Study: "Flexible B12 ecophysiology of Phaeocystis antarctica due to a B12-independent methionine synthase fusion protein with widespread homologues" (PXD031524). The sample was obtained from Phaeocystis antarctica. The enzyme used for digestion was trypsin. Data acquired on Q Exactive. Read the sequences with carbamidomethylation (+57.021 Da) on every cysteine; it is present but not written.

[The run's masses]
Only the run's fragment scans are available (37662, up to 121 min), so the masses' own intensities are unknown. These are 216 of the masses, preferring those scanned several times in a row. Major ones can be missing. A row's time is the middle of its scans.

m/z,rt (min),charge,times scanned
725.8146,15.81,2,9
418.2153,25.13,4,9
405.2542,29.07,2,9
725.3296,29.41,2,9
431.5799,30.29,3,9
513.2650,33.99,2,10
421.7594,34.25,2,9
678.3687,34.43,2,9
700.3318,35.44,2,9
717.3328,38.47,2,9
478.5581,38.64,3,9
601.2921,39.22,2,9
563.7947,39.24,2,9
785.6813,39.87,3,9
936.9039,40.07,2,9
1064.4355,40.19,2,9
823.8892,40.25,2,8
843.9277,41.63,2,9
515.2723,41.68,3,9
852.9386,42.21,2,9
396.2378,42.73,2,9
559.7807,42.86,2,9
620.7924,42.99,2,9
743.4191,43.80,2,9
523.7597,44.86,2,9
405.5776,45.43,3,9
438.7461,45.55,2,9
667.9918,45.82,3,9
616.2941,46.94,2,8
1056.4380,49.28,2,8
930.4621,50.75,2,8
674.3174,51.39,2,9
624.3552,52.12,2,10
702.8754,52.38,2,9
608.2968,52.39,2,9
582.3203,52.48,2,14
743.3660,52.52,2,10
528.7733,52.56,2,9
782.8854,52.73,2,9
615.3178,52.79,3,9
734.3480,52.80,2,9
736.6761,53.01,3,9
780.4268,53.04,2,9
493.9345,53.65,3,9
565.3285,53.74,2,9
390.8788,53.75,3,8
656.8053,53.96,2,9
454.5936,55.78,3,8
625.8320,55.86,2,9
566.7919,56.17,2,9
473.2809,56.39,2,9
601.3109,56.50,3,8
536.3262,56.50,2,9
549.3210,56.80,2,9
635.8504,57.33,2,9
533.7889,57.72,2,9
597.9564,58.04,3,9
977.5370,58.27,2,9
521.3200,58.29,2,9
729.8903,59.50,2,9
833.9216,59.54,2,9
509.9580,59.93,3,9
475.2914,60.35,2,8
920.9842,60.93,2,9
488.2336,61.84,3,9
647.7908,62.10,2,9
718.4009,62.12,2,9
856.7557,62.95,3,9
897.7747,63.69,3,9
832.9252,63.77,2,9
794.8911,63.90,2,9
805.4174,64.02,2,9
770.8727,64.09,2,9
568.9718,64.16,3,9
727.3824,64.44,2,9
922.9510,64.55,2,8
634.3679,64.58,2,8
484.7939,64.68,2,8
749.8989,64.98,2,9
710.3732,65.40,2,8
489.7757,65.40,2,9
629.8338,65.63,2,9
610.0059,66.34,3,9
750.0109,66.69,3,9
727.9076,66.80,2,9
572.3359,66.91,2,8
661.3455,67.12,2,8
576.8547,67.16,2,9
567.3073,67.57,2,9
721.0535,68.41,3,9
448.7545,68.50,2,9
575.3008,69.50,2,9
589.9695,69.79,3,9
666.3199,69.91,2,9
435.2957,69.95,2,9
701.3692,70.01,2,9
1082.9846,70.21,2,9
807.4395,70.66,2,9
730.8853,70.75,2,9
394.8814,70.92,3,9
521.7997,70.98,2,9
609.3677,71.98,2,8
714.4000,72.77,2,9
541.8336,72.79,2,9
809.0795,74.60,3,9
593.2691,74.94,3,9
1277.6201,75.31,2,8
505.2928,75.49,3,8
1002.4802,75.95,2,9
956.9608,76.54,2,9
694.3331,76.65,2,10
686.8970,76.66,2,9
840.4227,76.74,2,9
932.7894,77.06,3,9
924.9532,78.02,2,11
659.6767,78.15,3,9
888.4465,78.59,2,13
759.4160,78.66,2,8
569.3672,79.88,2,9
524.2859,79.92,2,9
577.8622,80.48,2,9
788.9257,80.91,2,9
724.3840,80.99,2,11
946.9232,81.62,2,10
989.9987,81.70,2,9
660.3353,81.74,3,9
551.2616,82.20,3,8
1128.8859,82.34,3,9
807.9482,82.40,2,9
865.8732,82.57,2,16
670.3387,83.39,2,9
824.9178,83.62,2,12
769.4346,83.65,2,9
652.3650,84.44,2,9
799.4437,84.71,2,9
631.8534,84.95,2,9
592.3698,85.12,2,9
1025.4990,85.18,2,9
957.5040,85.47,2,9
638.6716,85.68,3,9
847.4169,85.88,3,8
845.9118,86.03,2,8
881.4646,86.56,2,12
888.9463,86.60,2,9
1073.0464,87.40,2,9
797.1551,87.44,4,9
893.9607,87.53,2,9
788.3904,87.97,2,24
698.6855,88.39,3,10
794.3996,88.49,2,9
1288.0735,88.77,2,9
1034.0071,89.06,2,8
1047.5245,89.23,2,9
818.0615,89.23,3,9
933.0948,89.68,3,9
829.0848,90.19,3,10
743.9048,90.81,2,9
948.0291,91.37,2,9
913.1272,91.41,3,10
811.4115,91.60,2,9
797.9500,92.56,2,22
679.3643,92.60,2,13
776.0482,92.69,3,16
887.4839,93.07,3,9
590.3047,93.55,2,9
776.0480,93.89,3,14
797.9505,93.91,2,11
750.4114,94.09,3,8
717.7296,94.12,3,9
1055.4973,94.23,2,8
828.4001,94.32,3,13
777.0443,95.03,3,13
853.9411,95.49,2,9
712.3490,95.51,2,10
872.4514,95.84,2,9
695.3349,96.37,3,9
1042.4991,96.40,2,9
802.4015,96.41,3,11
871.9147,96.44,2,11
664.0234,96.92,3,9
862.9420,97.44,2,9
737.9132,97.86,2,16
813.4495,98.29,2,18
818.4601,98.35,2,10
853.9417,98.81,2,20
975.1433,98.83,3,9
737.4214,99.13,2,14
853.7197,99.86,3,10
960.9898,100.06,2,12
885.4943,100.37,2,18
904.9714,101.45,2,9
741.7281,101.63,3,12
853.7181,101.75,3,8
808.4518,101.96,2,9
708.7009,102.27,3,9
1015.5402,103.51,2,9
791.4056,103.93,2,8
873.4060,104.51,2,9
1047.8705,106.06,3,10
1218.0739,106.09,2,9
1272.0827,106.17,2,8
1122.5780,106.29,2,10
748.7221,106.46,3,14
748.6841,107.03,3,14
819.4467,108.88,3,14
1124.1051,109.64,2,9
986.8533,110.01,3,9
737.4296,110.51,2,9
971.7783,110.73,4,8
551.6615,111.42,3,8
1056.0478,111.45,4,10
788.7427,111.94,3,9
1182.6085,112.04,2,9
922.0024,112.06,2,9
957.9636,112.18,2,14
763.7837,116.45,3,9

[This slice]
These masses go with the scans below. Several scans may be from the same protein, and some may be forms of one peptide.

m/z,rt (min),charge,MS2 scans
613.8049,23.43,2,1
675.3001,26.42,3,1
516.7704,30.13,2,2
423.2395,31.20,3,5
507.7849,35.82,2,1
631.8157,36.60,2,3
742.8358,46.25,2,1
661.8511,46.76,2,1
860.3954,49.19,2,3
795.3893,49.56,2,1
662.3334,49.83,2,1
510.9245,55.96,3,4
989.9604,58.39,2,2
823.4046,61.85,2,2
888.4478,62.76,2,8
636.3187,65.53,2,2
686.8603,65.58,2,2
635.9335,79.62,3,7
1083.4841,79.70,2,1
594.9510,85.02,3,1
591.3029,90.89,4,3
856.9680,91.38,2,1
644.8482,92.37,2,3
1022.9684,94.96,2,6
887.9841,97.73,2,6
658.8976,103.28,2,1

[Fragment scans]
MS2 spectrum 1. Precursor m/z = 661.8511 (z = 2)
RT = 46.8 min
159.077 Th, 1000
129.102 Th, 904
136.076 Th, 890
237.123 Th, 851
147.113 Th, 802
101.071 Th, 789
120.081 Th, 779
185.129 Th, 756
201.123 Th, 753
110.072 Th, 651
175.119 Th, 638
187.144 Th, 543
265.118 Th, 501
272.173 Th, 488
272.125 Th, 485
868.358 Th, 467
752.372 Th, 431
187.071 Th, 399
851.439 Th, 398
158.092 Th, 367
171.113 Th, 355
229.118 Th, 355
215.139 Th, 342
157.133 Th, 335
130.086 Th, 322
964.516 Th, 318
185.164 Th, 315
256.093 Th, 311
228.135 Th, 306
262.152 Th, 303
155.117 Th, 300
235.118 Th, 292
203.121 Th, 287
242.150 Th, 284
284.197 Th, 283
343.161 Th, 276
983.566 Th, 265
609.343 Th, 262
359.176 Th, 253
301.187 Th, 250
Ion assignments:
ion	m/z
y1	175.119
y6	752.372
y7	851.439
y8	964.516
b3	359.176
y1-NH3	158.092
a2	203.121
Imm-Q	101.071
Imm-Y	136.076
Top candidate: VMQLVNAYQTR
Est. probability: 90%
Not ruled out: none

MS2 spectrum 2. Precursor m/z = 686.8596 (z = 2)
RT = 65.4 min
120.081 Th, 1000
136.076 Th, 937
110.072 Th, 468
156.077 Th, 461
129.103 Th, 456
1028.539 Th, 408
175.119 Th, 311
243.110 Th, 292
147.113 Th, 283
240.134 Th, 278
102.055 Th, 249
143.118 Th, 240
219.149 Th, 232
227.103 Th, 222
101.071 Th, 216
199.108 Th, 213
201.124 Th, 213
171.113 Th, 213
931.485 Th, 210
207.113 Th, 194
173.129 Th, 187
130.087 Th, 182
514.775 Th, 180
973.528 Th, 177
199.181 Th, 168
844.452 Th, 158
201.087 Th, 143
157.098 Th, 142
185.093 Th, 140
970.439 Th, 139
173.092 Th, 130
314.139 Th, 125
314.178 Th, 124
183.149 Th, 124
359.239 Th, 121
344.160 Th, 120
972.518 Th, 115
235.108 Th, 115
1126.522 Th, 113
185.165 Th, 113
Ion assignments:
ion	m/z
y1	175.119
y3	359.239
y8	844.452
y9	931.485
y10	1028.539
y10++	514.775
b3-H2O	240.134
Imm-E	102.055
Top candidate: GSLSPSGELADALR
Est. probability: 90%
Not ruled out: none

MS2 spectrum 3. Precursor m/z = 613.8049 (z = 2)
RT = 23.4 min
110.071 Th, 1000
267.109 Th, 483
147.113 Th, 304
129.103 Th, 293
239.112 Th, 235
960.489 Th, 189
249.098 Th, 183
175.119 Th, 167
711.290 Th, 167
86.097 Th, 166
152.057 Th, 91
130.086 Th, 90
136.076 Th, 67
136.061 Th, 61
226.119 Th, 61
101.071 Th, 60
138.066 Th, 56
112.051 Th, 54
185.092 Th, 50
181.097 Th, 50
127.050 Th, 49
Ion assignments:
ion	m/z
y1	147.113
y9	960.489
b2	267.109
b6	711.290
y1-H2O	129.103
y1-NH3	130.086
b2-H2O	249.098
a2	239.112
Imm-H	110.071
Top candidate: HETEVDVNGVK
Est. probability: 90%
Not ruled out: none

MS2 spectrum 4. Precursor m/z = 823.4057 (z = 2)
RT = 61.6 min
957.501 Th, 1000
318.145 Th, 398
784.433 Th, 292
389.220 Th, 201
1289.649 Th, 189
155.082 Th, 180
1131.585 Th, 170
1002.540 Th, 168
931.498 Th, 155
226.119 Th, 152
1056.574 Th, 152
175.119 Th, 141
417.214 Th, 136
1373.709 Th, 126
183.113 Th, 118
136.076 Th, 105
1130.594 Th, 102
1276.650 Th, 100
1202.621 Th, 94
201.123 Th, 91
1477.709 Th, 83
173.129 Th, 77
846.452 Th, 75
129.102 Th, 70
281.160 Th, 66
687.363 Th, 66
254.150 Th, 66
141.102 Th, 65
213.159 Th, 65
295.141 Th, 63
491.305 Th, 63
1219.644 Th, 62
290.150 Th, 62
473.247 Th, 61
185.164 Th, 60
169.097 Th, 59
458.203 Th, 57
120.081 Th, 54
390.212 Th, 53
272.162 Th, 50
Ion assignments:
ion	m/z
y1	175.119
y5	473.247
y8	784.433
y9	931.498
y10	1002.540
y11	1131.585
y12	1202.621
y13	1289.649
y15	1477.709
b2	169.097
b3	226.119
a2	141.102
int AFPT	417.214
Imm-F	120.081
Top candidate: APGMSAEAFPTLGGPSR
Est. probability: 99%
Not ruled out: none
Looks chimeric with: ISAPGYVPTEQDVLR, charge 2, m/z 822.93; its peaks: b2 201.123, b3 272.162, y8 957.501, y9 1056.574, y11 1276.650, y12 1373.709

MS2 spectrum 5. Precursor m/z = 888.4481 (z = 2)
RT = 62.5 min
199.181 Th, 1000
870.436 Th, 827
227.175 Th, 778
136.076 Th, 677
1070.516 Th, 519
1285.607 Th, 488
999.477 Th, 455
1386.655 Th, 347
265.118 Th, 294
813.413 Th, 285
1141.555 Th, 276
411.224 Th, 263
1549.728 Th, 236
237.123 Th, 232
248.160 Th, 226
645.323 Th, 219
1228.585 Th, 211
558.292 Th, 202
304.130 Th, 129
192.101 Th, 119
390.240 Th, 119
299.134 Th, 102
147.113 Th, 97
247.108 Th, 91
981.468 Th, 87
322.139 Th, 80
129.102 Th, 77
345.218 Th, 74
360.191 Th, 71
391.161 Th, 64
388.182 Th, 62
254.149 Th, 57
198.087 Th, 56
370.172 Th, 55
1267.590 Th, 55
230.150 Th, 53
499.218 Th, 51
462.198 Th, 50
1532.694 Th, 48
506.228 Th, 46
Ion assignments:
ion	m/z
y1	147.113
y2	248.160
y3	411.224
y4	558.292
y5	645.323
y7	813.413
y8	870.436
y9	999.477
y10	1070.516
y11	1141.555
y12	1228.585
y13	1285.607
y14	1386.655
y15	1549.728
b2	227.175
b3	390.240
y1-H2O	129.102
y2-H2O	230.150
y9-H2O	981.468
y13-H2O	1267.590
y15-NH3	1532.694
a2	199.181
int YT-CO	237.123
int YT-H2O	247.108
int YT	265.118
int YTG-H2O	304.130
int YTG	322.139
int SFYT	499.218
Imm-Y	136.076
Top candidate: LIYTGSAAEGPASFYTK
Est. probability: 99%
Not ruled out: none

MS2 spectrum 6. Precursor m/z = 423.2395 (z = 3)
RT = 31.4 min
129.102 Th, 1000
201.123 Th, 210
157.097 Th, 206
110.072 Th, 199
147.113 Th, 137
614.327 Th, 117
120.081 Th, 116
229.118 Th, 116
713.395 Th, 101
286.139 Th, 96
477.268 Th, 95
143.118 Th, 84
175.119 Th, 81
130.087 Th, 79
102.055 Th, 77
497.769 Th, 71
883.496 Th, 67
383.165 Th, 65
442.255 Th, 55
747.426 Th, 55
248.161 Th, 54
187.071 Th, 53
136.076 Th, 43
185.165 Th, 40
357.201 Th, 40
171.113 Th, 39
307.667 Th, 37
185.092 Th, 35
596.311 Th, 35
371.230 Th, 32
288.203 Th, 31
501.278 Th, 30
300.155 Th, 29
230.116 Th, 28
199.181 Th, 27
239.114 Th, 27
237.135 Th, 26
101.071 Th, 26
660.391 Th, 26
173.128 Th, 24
Ion assignments:
ion	m/z
y1	147.113
y2	248.161
y4	477.268
y5	614.327
y5++	307.667
y6	713.395
y6++	357.201
y8	883.496
y8++	442.255
b2	157.097
y1-NH3	130.087
y5-H2O	596.311
y9-H2O++	497.769
a2	129.102
int GI-CO	143.118
int GI	171.113
int EG	187.071
int VE-CO	201.123
int VE	229.118
int TQ	230.116
int VH	237.135
int HT	239.114
int VEG	286.139
int EGI	300.155
Imm-Q	101.071
Imm-E	102.055
Imm-H	110.072
Top candidate: GVVEGIVHTQTK
Est. probability: 99%
Not ruled out: none

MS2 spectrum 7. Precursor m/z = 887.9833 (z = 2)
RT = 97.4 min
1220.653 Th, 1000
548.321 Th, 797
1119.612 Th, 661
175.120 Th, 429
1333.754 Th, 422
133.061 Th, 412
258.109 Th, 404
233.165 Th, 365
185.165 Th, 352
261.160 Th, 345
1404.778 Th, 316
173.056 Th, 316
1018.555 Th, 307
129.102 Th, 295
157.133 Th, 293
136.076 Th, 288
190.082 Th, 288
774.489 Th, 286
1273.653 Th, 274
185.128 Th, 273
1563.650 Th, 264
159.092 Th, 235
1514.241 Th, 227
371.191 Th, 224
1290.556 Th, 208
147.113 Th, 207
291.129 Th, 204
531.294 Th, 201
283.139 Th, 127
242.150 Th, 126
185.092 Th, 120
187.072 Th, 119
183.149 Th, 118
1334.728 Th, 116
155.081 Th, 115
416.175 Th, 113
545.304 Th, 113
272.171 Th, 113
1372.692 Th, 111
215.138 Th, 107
Ion assignments:
ion	m/z
y1	175.120
y4	548.321
y6	774.489
y8	1018.555
y9	1119.612
y10	1220.653
y11	1333.754
y12	1404.778
b2	185.128
b3	242.150
b4	371.191
y4-NH3	531.294
a2	157.133
int GE	187.072
int LT	215.138
int GEA	258.109
Imm-Y	136.076
Top candidate: ALGEALTTEDLLPLYR
Est. probability: 99%
Not ruled out: none

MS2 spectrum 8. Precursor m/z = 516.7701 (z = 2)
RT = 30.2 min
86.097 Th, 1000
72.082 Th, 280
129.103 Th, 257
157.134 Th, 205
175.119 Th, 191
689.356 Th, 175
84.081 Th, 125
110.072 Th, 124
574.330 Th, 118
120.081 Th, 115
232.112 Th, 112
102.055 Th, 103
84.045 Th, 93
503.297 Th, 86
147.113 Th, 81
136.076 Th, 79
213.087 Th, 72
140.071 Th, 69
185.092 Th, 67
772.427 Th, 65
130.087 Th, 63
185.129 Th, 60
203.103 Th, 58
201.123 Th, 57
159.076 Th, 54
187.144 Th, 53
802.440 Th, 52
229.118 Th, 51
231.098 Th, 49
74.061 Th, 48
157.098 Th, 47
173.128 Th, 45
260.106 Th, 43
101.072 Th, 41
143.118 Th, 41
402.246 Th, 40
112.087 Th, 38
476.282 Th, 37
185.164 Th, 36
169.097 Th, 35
Ion assignments: -
Top candidate: unknown

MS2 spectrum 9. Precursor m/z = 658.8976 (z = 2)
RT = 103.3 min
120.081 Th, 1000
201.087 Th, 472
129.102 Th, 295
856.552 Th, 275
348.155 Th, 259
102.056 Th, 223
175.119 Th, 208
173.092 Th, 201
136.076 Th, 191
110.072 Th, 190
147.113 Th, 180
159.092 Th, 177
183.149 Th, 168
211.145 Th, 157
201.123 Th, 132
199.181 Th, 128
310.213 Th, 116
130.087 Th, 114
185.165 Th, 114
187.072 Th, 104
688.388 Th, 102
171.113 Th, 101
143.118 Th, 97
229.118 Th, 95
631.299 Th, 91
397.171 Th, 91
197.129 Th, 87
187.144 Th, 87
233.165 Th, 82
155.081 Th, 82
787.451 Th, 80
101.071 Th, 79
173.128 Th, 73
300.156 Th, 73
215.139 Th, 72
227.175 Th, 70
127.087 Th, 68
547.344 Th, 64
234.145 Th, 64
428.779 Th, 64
Ion assignments:
ion	m/z
y1	147.113
y2	234.145
y5	547.344
y8	856.552
y8++	428.779
b2	201.087
b3	348.155
y1-H2O	129.102
y1-NH3	130.087
a2	173.092
int LS-CO	173.128
int LP-CO	183.149
int LS	201.123
int LP	211.145
int PIV	310.213
Imm-E	102.056
Imm-F	120.081
Top candidate: AEFLPIVLSLSK
Est. probability: 99%
Not ruled out: none

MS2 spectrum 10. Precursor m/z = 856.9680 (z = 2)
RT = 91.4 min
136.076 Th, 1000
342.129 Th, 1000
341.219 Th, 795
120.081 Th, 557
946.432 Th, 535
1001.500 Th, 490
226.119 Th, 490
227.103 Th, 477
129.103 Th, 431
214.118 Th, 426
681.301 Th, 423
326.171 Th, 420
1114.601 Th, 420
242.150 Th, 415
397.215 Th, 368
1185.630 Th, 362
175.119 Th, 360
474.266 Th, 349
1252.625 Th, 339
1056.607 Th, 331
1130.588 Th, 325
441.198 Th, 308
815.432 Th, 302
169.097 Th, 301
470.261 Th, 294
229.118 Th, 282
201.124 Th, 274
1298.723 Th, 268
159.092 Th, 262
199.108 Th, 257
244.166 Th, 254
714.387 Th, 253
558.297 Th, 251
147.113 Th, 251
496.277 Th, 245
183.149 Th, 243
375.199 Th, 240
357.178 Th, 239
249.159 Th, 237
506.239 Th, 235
Ion assignments:
ion	m/z
y1	147.113
y2	244.166
y3	341.219
y10	1130.588
b2	229.118
b4	470.261
y1-H2O	129.103
a2	201.124
int DIQ	357.178
Imm-F	120.081
Imm-Y	136.076
Top candidate: IDIQLPADYPFVPPK
Est. probability: 90%
Not ruled out: none

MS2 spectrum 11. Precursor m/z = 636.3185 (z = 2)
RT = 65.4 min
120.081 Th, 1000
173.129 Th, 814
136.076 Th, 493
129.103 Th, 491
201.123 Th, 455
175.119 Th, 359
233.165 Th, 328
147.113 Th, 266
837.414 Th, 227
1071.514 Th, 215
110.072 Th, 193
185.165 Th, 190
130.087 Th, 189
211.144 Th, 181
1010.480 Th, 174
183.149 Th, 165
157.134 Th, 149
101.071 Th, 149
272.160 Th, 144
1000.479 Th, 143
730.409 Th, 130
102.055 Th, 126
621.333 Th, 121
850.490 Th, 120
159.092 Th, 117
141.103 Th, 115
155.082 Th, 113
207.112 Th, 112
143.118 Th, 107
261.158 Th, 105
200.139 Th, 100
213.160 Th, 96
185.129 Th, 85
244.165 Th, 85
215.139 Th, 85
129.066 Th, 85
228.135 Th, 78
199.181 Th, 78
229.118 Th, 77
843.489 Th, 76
Ion assignments:
ion	m/z
y1	175.119
y5	621.333
y7	837.414
y8	1000.479
y9	1071.514
b2	201.123
b3	272.160
a2	173.129
a3	244.165
int IA-CO	157.134
int IA	185.129
int FL-CO	233.165
int FL	261.158
Imm-E	102.055
Imm-F	120.081
Imm-Y	136.076
Top candidate: SIAYSEFLADR
Est. probability: 99%
Not ruled out: none

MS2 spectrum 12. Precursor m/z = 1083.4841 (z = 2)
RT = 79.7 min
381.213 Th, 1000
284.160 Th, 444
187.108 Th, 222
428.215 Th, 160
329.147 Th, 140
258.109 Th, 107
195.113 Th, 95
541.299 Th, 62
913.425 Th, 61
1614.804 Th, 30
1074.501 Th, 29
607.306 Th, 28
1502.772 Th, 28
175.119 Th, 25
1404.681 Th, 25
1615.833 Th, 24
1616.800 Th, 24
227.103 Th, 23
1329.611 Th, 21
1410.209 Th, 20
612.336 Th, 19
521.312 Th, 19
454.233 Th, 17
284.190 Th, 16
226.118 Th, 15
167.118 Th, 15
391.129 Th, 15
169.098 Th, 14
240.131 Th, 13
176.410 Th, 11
Ion assignments:
ion	m/z
y2	187.108
y3	284.160
y4	381.213
y6	607.306
b3	258.109
b4	329.147
b5	428.215
b6	541.299
b7	612.336
b10	913.425
y2-H2O	169.098
int PP-CO	167.118
int PP	195.113
int EP	227.103
Top candidate: DAAAVIADDAMGDVDEPEPPPA
Est. probability: 90%
Not ruled out: none

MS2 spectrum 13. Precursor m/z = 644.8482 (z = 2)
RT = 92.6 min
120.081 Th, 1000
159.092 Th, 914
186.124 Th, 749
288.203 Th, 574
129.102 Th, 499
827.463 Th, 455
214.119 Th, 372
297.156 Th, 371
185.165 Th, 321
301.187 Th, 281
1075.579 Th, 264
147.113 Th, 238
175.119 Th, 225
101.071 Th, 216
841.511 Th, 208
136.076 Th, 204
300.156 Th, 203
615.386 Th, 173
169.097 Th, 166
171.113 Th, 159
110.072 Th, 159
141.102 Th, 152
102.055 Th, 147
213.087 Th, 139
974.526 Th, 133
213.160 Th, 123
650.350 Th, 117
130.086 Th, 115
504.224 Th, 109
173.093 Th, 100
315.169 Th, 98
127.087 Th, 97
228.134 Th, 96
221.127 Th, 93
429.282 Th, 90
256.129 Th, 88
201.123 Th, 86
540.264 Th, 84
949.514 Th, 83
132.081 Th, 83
Ion assignments: -
Top candidate: unassigned

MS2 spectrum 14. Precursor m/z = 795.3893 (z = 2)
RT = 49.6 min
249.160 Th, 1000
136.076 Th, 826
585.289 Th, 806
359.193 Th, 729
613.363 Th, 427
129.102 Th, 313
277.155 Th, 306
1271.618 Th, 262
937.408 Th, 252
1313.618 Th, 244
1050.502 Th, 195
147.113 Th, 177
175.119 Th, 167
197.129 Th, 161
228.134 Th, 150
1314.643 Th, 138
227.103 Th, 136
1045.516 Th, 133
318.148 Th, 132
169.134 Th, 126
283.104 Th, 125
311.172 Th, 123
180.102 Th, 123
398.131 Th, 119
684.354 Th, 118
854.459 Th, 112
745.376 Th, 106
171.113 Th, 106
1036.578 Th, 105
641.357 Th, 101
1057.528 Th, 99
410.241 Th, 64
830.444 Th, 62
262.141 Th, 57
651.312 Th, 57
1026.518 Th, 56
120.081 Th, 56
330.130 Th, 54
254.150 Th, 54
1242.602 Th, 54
Ion assignments:
ion	m/z
y1	147.113
y2	262.141
y3	359.193
y5	585.289
y6	684.354
y8	854.459
y10	1026.518
y12	1242.602
y13	1313.618
b2	277.155
y1-H2O	129.102
a2	249.160
int VP-CO	169.134
int GL	171.113
int VP	197.129
int PE	227.103
Imm-Y	136.076
Top candidate: YIADTGDGLVPEPDK
Est. probability: 99%
Not ruled out: none

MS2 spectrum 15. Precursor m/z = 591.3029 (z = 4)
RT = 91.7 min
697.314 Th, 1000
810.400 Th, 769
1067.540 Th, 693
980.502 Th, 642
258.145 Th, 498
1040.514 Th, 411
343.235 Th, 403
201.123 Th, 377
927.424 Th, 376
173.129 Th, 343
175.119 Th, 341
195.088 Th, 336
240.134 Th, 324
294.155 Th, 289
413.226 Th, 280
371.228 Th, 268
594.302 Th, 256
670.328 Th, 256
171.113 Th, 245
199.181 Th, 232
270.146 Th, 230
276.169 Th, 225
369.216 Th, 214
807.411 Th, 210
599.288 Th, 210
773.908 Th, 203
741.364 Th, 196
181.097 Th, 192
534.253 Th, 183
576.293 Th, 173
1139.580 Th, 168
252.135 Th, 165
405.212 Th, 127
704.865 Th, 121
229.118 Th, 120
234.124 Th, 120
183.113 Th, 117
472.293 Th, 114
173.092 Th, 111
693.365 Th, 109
Ion assignments:
ion	m/z
y1	175.119
y2	276.169
y3	413.226
y5	599.288
y6	670.328
y7	741.364
y9	927.424
y10	1040.514
y11	1139.580
y14++	704.865
b2	195.088
b3	294.155
b6	594.302
b7	693.365
b8	807.411
b6-H2O	576.293
int PTA-H2O	252.135
int PTA	270.146
int PTAV	369.216
Top candidate: GHVVNSVNFPTAVLDAAAADHTR
Est. probability: 99%
Not ruled out: none

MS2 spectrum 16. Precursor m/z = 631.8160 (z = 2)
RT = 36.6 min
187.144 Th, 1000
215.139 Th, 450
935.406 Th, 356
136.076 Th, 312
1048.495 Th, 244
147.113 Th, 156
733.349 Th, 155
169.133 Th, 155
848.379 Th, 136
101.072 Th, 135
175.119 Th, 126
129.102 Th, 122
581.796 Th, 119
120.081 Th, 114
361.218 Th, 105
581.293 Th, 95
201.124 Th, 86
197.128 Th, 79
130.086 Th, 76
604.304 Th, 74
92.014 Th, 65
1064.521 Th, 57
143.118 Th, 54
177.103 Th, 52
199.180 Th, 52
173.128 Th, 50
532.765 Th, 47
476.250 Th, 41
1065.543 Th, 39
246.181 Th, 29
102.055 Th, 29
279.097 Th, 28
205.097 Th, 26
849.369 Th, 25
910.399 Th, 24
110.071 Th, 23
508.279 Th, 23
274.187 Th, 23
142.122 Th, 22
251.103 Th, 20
Ion assignments:
ion	m/z
y1	175.119
y2	274.187
y3	361.218
y4	476.250
y5	604.304
y6	733.349
y7	848.379
y8	935.406
y9	1048.495
y10++	581.293
b2	215.139
b2-H2O	197.128
a2	187.144
int LS-CO	173.128
int LS	201.124
Imm-Q	101.072
Imm-E	102.055
y10++ 13C	581.796
Top candidate: TLLSDEQDSVR
Est. probability: 99%
Not ruled out: none

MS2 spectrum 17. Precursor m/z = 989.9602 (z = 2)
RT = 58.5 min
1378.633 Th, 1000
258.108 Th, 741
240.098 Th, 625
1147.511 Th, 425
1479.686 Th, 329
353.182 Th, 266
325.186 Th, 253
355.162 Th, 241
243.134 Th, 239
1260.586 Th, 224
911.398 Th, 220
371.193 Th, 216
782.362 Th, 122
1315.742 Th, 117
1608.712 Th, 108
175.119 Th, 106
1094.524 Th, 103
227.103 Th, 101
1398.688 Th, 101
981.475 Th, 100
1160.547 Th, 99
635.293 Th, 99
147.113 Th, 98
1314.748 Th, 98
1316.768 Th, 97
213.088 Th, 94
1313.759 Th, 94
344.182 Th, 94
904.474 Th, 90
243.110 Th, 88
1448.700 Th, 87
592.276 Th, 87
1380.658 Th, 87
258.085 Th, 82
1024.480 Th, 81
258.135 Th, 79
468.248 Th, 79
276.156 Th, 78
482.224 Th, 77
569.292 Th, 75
Ion assignments:
ion	m/z
y1	147.113
y2	276.156
y5	635.293
y6	782.362
y7	911.398
y8	1024.480
y11	1378.633
y12	1479.686
y13	1608.712
b2	258.108
b3	371.193
b2-H2O	240.098
b3-H2O	353.182
b4-H2O	482.224
int PE	227.103
int IE	243.134
int IET	344.182
int PEQ	355.162
int PEQI	468.248
Top candidate: EQIETPEQIEFTEEEK
Est. probability: 99%
Not ruled out: none

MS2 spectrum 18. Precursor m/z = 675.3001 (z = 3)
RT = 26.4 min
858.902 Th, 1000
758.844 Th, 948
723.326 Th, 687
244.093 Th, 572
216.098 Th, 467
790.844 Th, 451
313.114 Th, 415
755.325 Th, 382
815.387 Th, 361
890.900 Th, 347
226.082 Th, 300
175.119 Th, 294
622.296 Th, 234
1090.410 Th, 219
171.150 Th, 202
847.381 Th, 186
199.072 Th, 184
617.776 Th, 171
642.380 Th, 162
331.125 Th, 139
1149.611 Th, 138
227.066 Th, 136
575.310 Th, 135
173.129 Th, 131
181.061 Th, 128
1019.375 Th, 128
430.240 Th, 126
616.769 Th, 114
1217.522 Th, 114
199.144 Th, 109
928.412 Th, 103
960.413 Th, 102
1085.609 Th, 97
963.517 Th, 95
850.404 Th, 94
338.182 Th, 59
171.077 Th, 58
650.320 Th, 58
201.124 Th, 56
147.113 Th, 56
Ion assignments:
ion	m/z
y1	175.119
y5	622.296
y10++	617.776
y13++	755.325
y14++	790.844
y15++	847.381
y16++	890.900
b2	244.093
b3	331.125
y10-NH3	1217.522
y13-CH4SO++	723.326
y14-CH4SO++	758.844
y15-CH4SO++	815.387
y16-CH4SO++	858.902
b2-H2O	226.082
b2-NH3	227.066
b3-H2O	313.114
a2	216.098
int SL-CO	173.129
int SL	201.124
Top candidate: NESLAGAM(+15.99)PERDDSCTVR
Est. probability: 90%
Not ruled out: none

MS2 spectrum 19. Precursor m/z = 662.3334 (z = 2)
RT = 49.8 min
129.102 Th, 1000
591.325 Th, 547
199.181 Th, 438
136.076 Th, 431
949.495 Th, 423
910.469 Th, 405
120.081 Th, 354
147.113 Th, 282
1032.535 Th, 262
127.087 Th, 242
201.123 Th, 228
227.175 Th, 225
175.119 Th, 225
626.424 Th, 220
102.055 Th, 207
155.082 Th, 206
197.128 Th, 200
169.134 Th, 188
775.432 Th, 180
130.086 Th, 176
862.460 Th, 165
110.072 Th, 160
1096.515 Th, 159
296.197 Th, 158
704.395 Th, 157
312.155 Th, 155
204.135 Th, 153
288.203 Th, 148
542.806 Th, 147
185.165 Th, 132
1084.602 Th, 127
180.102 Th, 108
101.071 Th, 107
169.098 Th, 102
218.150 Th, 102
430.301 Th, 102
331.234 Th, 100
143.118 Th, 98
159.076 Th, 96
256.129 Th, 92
Ion assignments:
ion	m/z
y1	147.113
y8	910.469
b2	155.082
b3	256.129
y1-H2O	129.102
y1-NH3	130.086
a2	127.087
Imm-E	102.055
Imm-F	120.081
Imm-Y	136.076
Top candidate: GPTGTPYEGGIFK
Est. probability: 90%
Not ruled out: none

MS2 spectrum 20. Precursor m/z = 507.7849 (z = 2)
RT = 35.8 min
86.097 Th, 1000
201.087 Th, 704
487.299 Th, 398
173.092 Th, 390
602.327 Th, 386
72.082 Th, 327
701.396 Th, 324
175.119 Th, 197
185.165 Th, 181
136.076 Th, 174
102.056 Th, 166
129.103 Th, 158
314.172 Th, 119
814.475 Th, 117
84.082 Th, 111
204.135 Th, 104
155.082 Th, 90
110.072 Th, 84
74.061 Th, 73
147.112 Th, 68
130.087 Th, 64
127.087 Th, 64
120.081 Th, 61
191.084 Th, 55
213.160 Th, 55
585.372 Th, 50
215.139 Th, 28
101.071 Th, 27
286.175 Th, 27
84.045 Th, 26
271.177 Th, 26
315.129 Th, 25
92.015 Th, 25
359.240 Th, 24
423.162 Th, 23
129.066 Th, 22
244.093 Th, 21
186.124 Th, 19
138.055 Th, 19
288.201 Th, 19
Ion assignments:
ion	m/z
y1	175.119
y2	288.201
y3	359.240
y5	487.299
y6	602.327
y7	701.396
y8	814.475
b2	201.087
b3	314.172
y2-NH3	271.177
a2	173.092
a3	286.175
int GA-CO	101.071
int GA	129.066
int IV-CO	185.165
int IV	213.160
int DGA	244.093
int DGAA	315.129
Imm-V	72.082
Imm-E-H2O	84.045
Imm-L/I	86.097
Imm-E	102.056
Top candidate: AEIVDGAALR
Est. probability: 99%
Not ruled out: none

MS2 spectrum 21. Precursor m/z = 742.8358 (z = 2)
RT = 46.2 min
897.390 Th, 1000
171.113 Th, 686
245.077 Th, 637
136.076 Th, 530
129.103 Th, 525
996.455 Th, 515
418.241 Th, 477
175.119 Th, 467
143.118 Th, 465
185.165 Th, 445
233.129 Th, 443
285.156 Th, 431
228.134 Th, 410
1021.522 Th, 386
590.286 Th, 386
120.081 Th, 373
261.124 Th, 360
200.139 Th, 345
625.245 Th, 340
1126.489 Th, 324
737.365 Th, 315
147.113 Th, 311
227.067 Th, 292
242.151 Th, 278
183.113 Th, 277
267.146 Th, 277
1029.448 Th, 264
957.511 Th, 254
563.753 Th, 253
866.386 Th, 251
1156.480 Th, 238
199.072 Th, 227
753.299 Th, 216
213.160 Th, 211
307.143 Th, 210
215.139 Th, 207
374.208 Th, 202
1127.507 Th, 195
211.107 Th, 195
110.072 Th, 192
Ion assignments:
ion	m/z
y1	175.119
y4	418.241
y6	590.286
y7	737.365
y8	897.390
y9	996.455
y10	1156.480
b2	171.113
b3	242.151
a2	143.118
Imm-F	120.081
Top candidate: LGASCVCFGDSGVR
Est. probability: 99%
Not ruled out: none

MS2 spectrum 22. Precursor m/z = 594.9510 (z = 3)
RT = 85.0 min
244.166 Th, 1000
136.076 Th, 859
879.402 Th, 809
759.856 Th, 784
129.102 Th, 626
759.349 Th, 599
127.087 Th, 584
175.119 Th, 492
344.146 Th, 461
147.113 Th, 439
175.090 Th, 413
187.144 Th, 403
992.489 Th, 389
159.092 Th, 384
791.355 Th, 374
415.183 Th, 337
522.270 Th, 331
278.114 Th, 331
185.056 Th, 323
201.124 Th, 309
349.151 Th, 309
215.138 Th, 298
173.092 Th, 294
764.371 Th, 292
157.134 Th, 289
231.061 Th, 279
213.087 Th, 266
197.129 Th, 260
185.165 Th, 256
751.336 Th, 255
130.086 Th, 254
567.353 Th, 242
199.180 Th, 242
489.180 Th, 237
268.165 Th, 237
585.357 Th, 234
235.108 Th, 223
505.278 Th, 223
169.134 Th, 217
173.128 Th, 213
Ion assignments:
ion	m/z
y1	147.113
y2	244.166
y4	505.278
y6	764.371
y7	879.402
y8	992.489
b2	231.061
b3	344.146
b4	415.183
b7	791.355
y1-H2O	129.102
y1-NH3	130.086
int AYN	349.151
int DMQN	489.180
Imm-Y	136.076
Top candidate: DDIAYNVIDMQNFPK
Est. probability: 99%
Not ruled out: none

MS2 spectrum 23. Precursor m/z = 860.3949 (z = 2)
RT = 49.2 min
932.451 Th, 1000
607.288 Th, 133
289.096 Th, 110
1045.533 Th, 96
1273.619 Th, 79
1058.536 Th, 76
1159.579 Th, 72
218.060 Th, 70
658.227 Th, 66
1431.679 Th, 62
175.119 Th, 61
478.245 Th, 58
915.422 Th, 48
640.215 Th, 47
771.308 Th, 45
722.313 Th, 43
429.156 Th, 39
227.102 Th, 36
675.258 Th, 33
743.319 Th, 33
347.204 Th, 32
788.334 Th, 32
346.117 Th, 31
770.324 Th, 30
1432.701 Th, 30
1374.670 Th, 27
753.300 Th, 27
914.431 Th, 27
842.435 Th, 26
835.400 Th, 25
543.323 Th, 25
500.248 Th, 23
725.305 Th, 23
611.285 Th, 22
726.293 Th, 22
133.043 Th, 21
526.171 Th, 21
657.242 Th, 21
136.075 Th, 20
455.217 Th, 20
Ion assignments:
ion	m/z
y1	175.119
y3	347.204
y4	478.245
y5	607.288
y6	722.313
y7	835.400
y8	932.451
y9	1045.533
y10	1159.579
y11	1273.619
y12	1374.670
y13	1431.679
b2	218.060
b3	289.096
b4	346.117
b7	675.258
b8	788.334
y8-NH3	915.422
b5-H2O	429.156
b7-H2O	657.242
b7-NH3	658.227
b8-H2O	770.324
b8-NH3	771.308
a1	133.043
int PIDE	455.217
Top candidate: CGAGTNNIPIDEMTAR
Est. probability: 99%
Not ruled out: none

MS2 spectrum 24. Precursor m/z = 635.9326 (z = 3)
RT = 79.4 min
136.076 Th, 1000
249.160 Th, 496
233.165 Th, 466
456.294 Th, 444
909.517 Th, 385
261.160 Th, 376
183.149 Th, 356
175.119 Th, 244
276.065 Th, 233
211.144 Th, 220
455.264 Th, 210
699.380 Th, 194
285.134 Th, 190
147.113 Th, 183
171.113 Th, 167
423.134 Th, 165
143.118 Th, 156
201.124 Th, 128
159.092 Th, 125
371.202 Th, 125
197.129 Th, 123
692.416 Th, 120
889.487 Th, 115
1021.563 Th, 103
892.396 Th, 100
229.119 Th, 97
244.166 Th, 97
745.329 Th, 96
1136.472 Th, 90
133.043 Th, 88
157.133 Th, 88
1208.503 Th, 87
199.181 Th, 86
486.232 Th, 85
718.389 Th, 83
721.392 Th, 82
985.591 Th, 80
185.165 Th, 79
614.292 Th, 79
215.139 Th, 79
Ion assignments:
ion	m/z
y1	147.113
y3	371.202
y4	486.232
y5	614.292
y6	745.329
y7	892.396
y9	1136.472
a2	249.160
int CDF	423.134
Imm-C(cam)	133.043
Imm-Y	136.076
Top candidate: YICDFADEFMQDHSK
Est. probability: 99%
Not ruled out: none

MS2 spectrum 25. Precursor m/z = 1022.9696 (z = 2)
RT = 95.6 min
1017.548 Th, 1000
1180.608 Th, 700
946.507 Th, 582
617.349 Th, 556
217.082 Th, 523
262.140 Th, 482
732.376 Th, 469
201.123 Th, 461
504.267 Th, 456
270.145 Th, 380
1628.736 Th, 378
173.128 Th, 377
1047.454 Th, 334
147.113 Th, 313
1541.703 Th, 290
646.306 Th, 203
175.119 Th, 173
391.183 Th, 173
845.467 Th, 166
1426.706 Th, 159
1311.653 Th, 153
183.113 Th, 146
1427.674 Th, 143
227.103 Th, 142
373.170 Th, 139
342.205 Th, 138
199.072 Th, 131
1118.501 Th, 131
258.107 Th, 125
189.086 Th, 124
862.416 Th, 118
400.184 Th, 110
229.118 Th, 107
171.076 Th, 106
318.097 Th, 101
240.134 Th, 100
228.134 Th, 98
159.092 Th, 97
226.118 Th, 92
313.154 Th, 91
Ion assignments:
ion	m/z
y1	147.113
y2	262.140
y3	391.183
y4	504.267
y5	617.349
y6	732.376
y7	845.467
y8	946.507
y9	1017.548
y10	1180.608
y11	1311.653
y13	1541.703
y14	1628.736
b2	201.123
y3-H2O	373.170
b2-H2O	183.113
b3-H2O	270.145
a2	173.128
int TS-H2O	171.076
int TS	189.086
int SE-H2O	199.072
int SE	217.082
int LD	229.118
int LDL	342.205
Top candidate: VTSESDDMYATLDLLEDK
Est. probability: 99%
Not ruled out: none

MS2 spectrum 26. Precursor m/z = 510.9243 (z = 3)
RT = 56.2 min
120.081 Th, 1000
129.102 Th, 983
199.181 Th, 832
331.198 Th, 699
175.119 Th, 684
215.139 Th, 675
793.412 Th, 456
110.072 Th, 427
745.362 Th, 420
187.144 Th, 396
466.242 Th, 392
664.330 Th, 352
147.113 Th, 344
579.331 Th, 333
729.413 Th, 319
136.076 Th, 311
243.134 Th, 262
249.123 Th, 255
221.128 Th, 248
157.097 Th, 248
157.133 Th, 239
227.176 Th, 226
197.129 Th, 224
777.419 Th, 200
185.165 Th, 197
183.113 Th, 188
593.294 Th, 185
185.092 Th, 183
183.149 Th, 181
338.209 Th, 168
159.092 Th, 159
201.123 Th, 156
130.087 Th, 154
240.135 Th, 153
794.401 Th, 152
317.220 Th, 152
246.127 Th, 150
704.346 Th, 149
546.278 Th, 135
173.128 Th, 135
Ion assignments:
ion	m/z
y1	175.119
y4	546.278
y6	704.346
b2	185.092
a2	157.097
Imm-H	110.072
Imm-F	120.081
Top candidate: SPIEDLATGTSFHR
Est. probability: 90%
Not ruled out: none

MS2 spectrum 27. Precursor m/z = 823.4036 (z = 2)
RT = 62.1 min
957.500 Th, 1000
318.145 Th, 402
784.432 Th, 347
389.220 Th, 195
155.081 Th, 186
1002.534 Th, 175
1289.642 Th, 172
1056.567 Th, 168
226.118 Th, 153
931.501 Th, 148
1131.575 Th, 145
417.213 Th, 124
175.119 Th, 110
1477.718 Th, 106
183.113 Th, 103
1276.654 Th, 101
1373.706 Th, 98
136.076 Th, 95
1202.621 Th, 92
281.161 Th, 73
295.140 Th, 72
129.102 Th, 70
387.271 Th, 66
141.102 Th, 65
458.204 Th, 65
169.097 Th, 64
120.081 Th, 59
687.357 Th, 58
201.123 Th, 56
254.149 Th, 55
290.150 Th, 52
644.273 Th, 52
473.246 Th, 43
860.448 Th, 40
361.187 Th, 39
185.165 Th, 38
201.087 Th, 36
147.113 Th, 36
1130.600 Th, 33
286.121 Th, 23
The same precursor as scan 4 and at about the same time. Shared peaks include that scan's y5, y8, y9, y10, y11, y12, y13 and y15.
Ion assignments:
ion	m/z
y1	175.119
y5	473.246
y8	784.432
y9	931.501
y10	1002.534
y11	1131.575
y12	1202.621
y13	1289.642
y15	1477.718
b2	169.097
b3	226.118
b7	644.273
a2	141.102
int PGM	286.121
int AFPT	417.213
Imm-F	120.081
Top candidate: APGMSAEAFPTLGGPSR
Est. probability: 99%
Not ruled out: none
Looks chimeric with: ISAPGYVPTEQDVLR, charge 2, m/z 822.93; its peaks: b2 201.123, y3 387.271, y7 860.448, y8 957.500, y9 1056.567, y11 1276.654, y12 1373.706

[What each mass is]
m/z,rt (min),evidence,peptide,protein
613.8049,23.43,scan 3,HETEVDVNGVK,RRM domain-containing protein (A0A7S0E5N5)
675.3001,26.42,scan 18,NESLAGAM(+15.99)PERDDSCTVR,RRM domain-containing protein (A0A7S0E5N5)
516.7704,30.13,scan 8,not assigned,-
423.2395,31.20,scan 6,GVVEGIVHTQTK,Phosphoglycerate dehydrogenase (A0A7S0ELT1)
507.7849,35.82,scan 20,AEIVDGAALR,Phosphoglycerate dehydrogenase (A0A7S0ELT1)
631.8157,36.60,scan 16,TLLSDEQDSVR,Phosphatase PP2A regulatory subunit A/Splicing factor 3B subunit 1-like HEAT repeat domain-containing protein (A0A7S0I228)
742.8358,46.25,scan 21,LGASCVCFGDSGVR,indole-3-glycerol-phosphate synthase (A0A7S0NGD6)
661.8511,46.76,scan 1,VMQLVNAYQTR,"2-oxoglutarate dehydrogenase, mitochondrial (A0A7S0HQJ4)"
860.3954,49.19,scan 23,CGAGTNNIPIDEMTAR,Phosphoglycerate dehydrogenase (A0A7S0ELT1)
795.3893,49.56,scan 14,YIADTGDGLVPEPDK,"2-oxoglutarate dehydrogenase, mitochondrial (A0A7S0HQJ4)"
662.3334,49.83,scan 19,GPTGTPYEGGIFK,E2 ubiquitin-conjugating enzyme (A0A7S0I3C1)
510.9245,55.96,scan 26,SPIEDLATGTSFHR,"2-oxoglutarate dehydrogenase, mitochondrial (A0A7S0HQJ4)"
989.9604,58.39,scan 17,EQIETPEQIEFTEEEK,"2-oxoglutarate dehydrogenase, mitochondrial (A0A7S0HQJ4)"
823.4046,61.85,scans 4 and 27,APGMSAEAFPTLGGPSR,RRM domain-containing protein (A0A7S0E5N5)
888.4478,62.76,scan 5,LIYTGSAAEGPASFYTK,Phosphoglycerate dehydrogenase (A0A7S0ELT1)
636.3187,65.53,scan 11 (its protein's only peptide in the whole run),SIAYSEFLADR,Uncharacterized protein (A0A7S0H7G4) (rests on one peptide)
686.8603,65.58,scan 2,GSLSPSGELADALR,indole-3-glycerol-phosphate synthase (A0A7S0NGD6)
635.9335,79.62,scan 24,YICDFADEFMQDHSK,Phosphoglycerate dehydrogenase (A0A7S0ELT1)
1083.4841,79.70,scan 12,DAAAVIADDAMGDVDEPEPPPA,Uncharacterized protein (A0A6T7RXJ0)
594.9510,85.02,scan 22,DDIAYNVIDMQNFPK,Phosphoglycerate dehydrogenase (A0A7S0ELT1)
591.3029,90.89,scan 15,GHVVNSVNFPTAVLDAAAADHTR,Phosphoglycerate dehydrogenase (A0A7S0ELT1)
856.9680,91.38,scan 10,IDIQLPADYPFVPPK,E2 ubiquitin-conjugating enzyme (A0A7S0I3C1)
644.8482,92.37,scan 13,not assigned,-
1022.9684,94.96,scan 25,VTSESDDMYATLDLLEDK,Uncharacterized protein (A0A6T7RXJ0)
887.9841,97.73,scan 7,ALGEALTTEDLLPLYR,Phosphatase PP2A regulatory subunit A/Splicing factor 3B subunit 1-like HEAT repeat domain-containing protein (A0A7S0I228)
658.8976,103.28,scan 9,AEFLPIVLSLSK,Phosphatase PP2A regulatory subunit A/Splicing factor 3B subunit 1-like HEAT repeat domain-containing protein (A0A7S0I228)

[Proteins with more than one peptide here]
- Scans 1, 14, 17 and 26: 4 peptides of 2-oxoglutarate dehydrogenase, mitochondrial (PANT1444_LOCUS13180, A0A7S0HQJ4). These scans cover residues 130-140, 234-249 and 864-892 of its 1011 residues.
- Scans 2 and 21: 2 peptides of indole-3-glycerol-phosphate synthase (PANT1444_LOCUS21489, A0A7S0NGD6). These scans cover residues 113-126 and 269-282 of its 376 residues.
- Scans 3, 4, 18 and 27: 3 peptides of RRM domain-containing protein (PANT1444_LOCUS3786, A0A7S0E5N5). These scans cover residues 43-53, 226-243 and 326-342 of its 373 residues.
- Scans 5, 6, 15, 20, 22, 23 and 24: 7 peptides of Phosphoglycerate dehydrogenase (PANT1444_LOCUS9812, A0A7S0ELT1). These scans cover residues 45-60, 89-100, 226-235, 246-260, 293-315, 350-364 and 386-402 of its 409 residues.
- Scans 7, 9 and 16: 3 peptides of Phosphatase PP2A regulatory subunit A/Splicing factor 3B subunit 1-like HEAT repeat domain-containing protein (PANT1444_LOCUS19572, A0A7S0I228). These scans cover residues 145-156 and 217-243 of its 613 residues.
- Scans 10 and 19: 2 peptides of E2 ubiquitin-conjugating enzyme (PANT1444_LOCUS20076, A0A7S0I3C1). These scans cover residues 57-84 of its 208 residues.
- Scans 12 and 25: 2 peptides of Uncharacterized protein (PANT1444_LOCUS11019, A0A6T7RXJ0). These scans cover residues 136-153 and 176-197 of its 198 residues.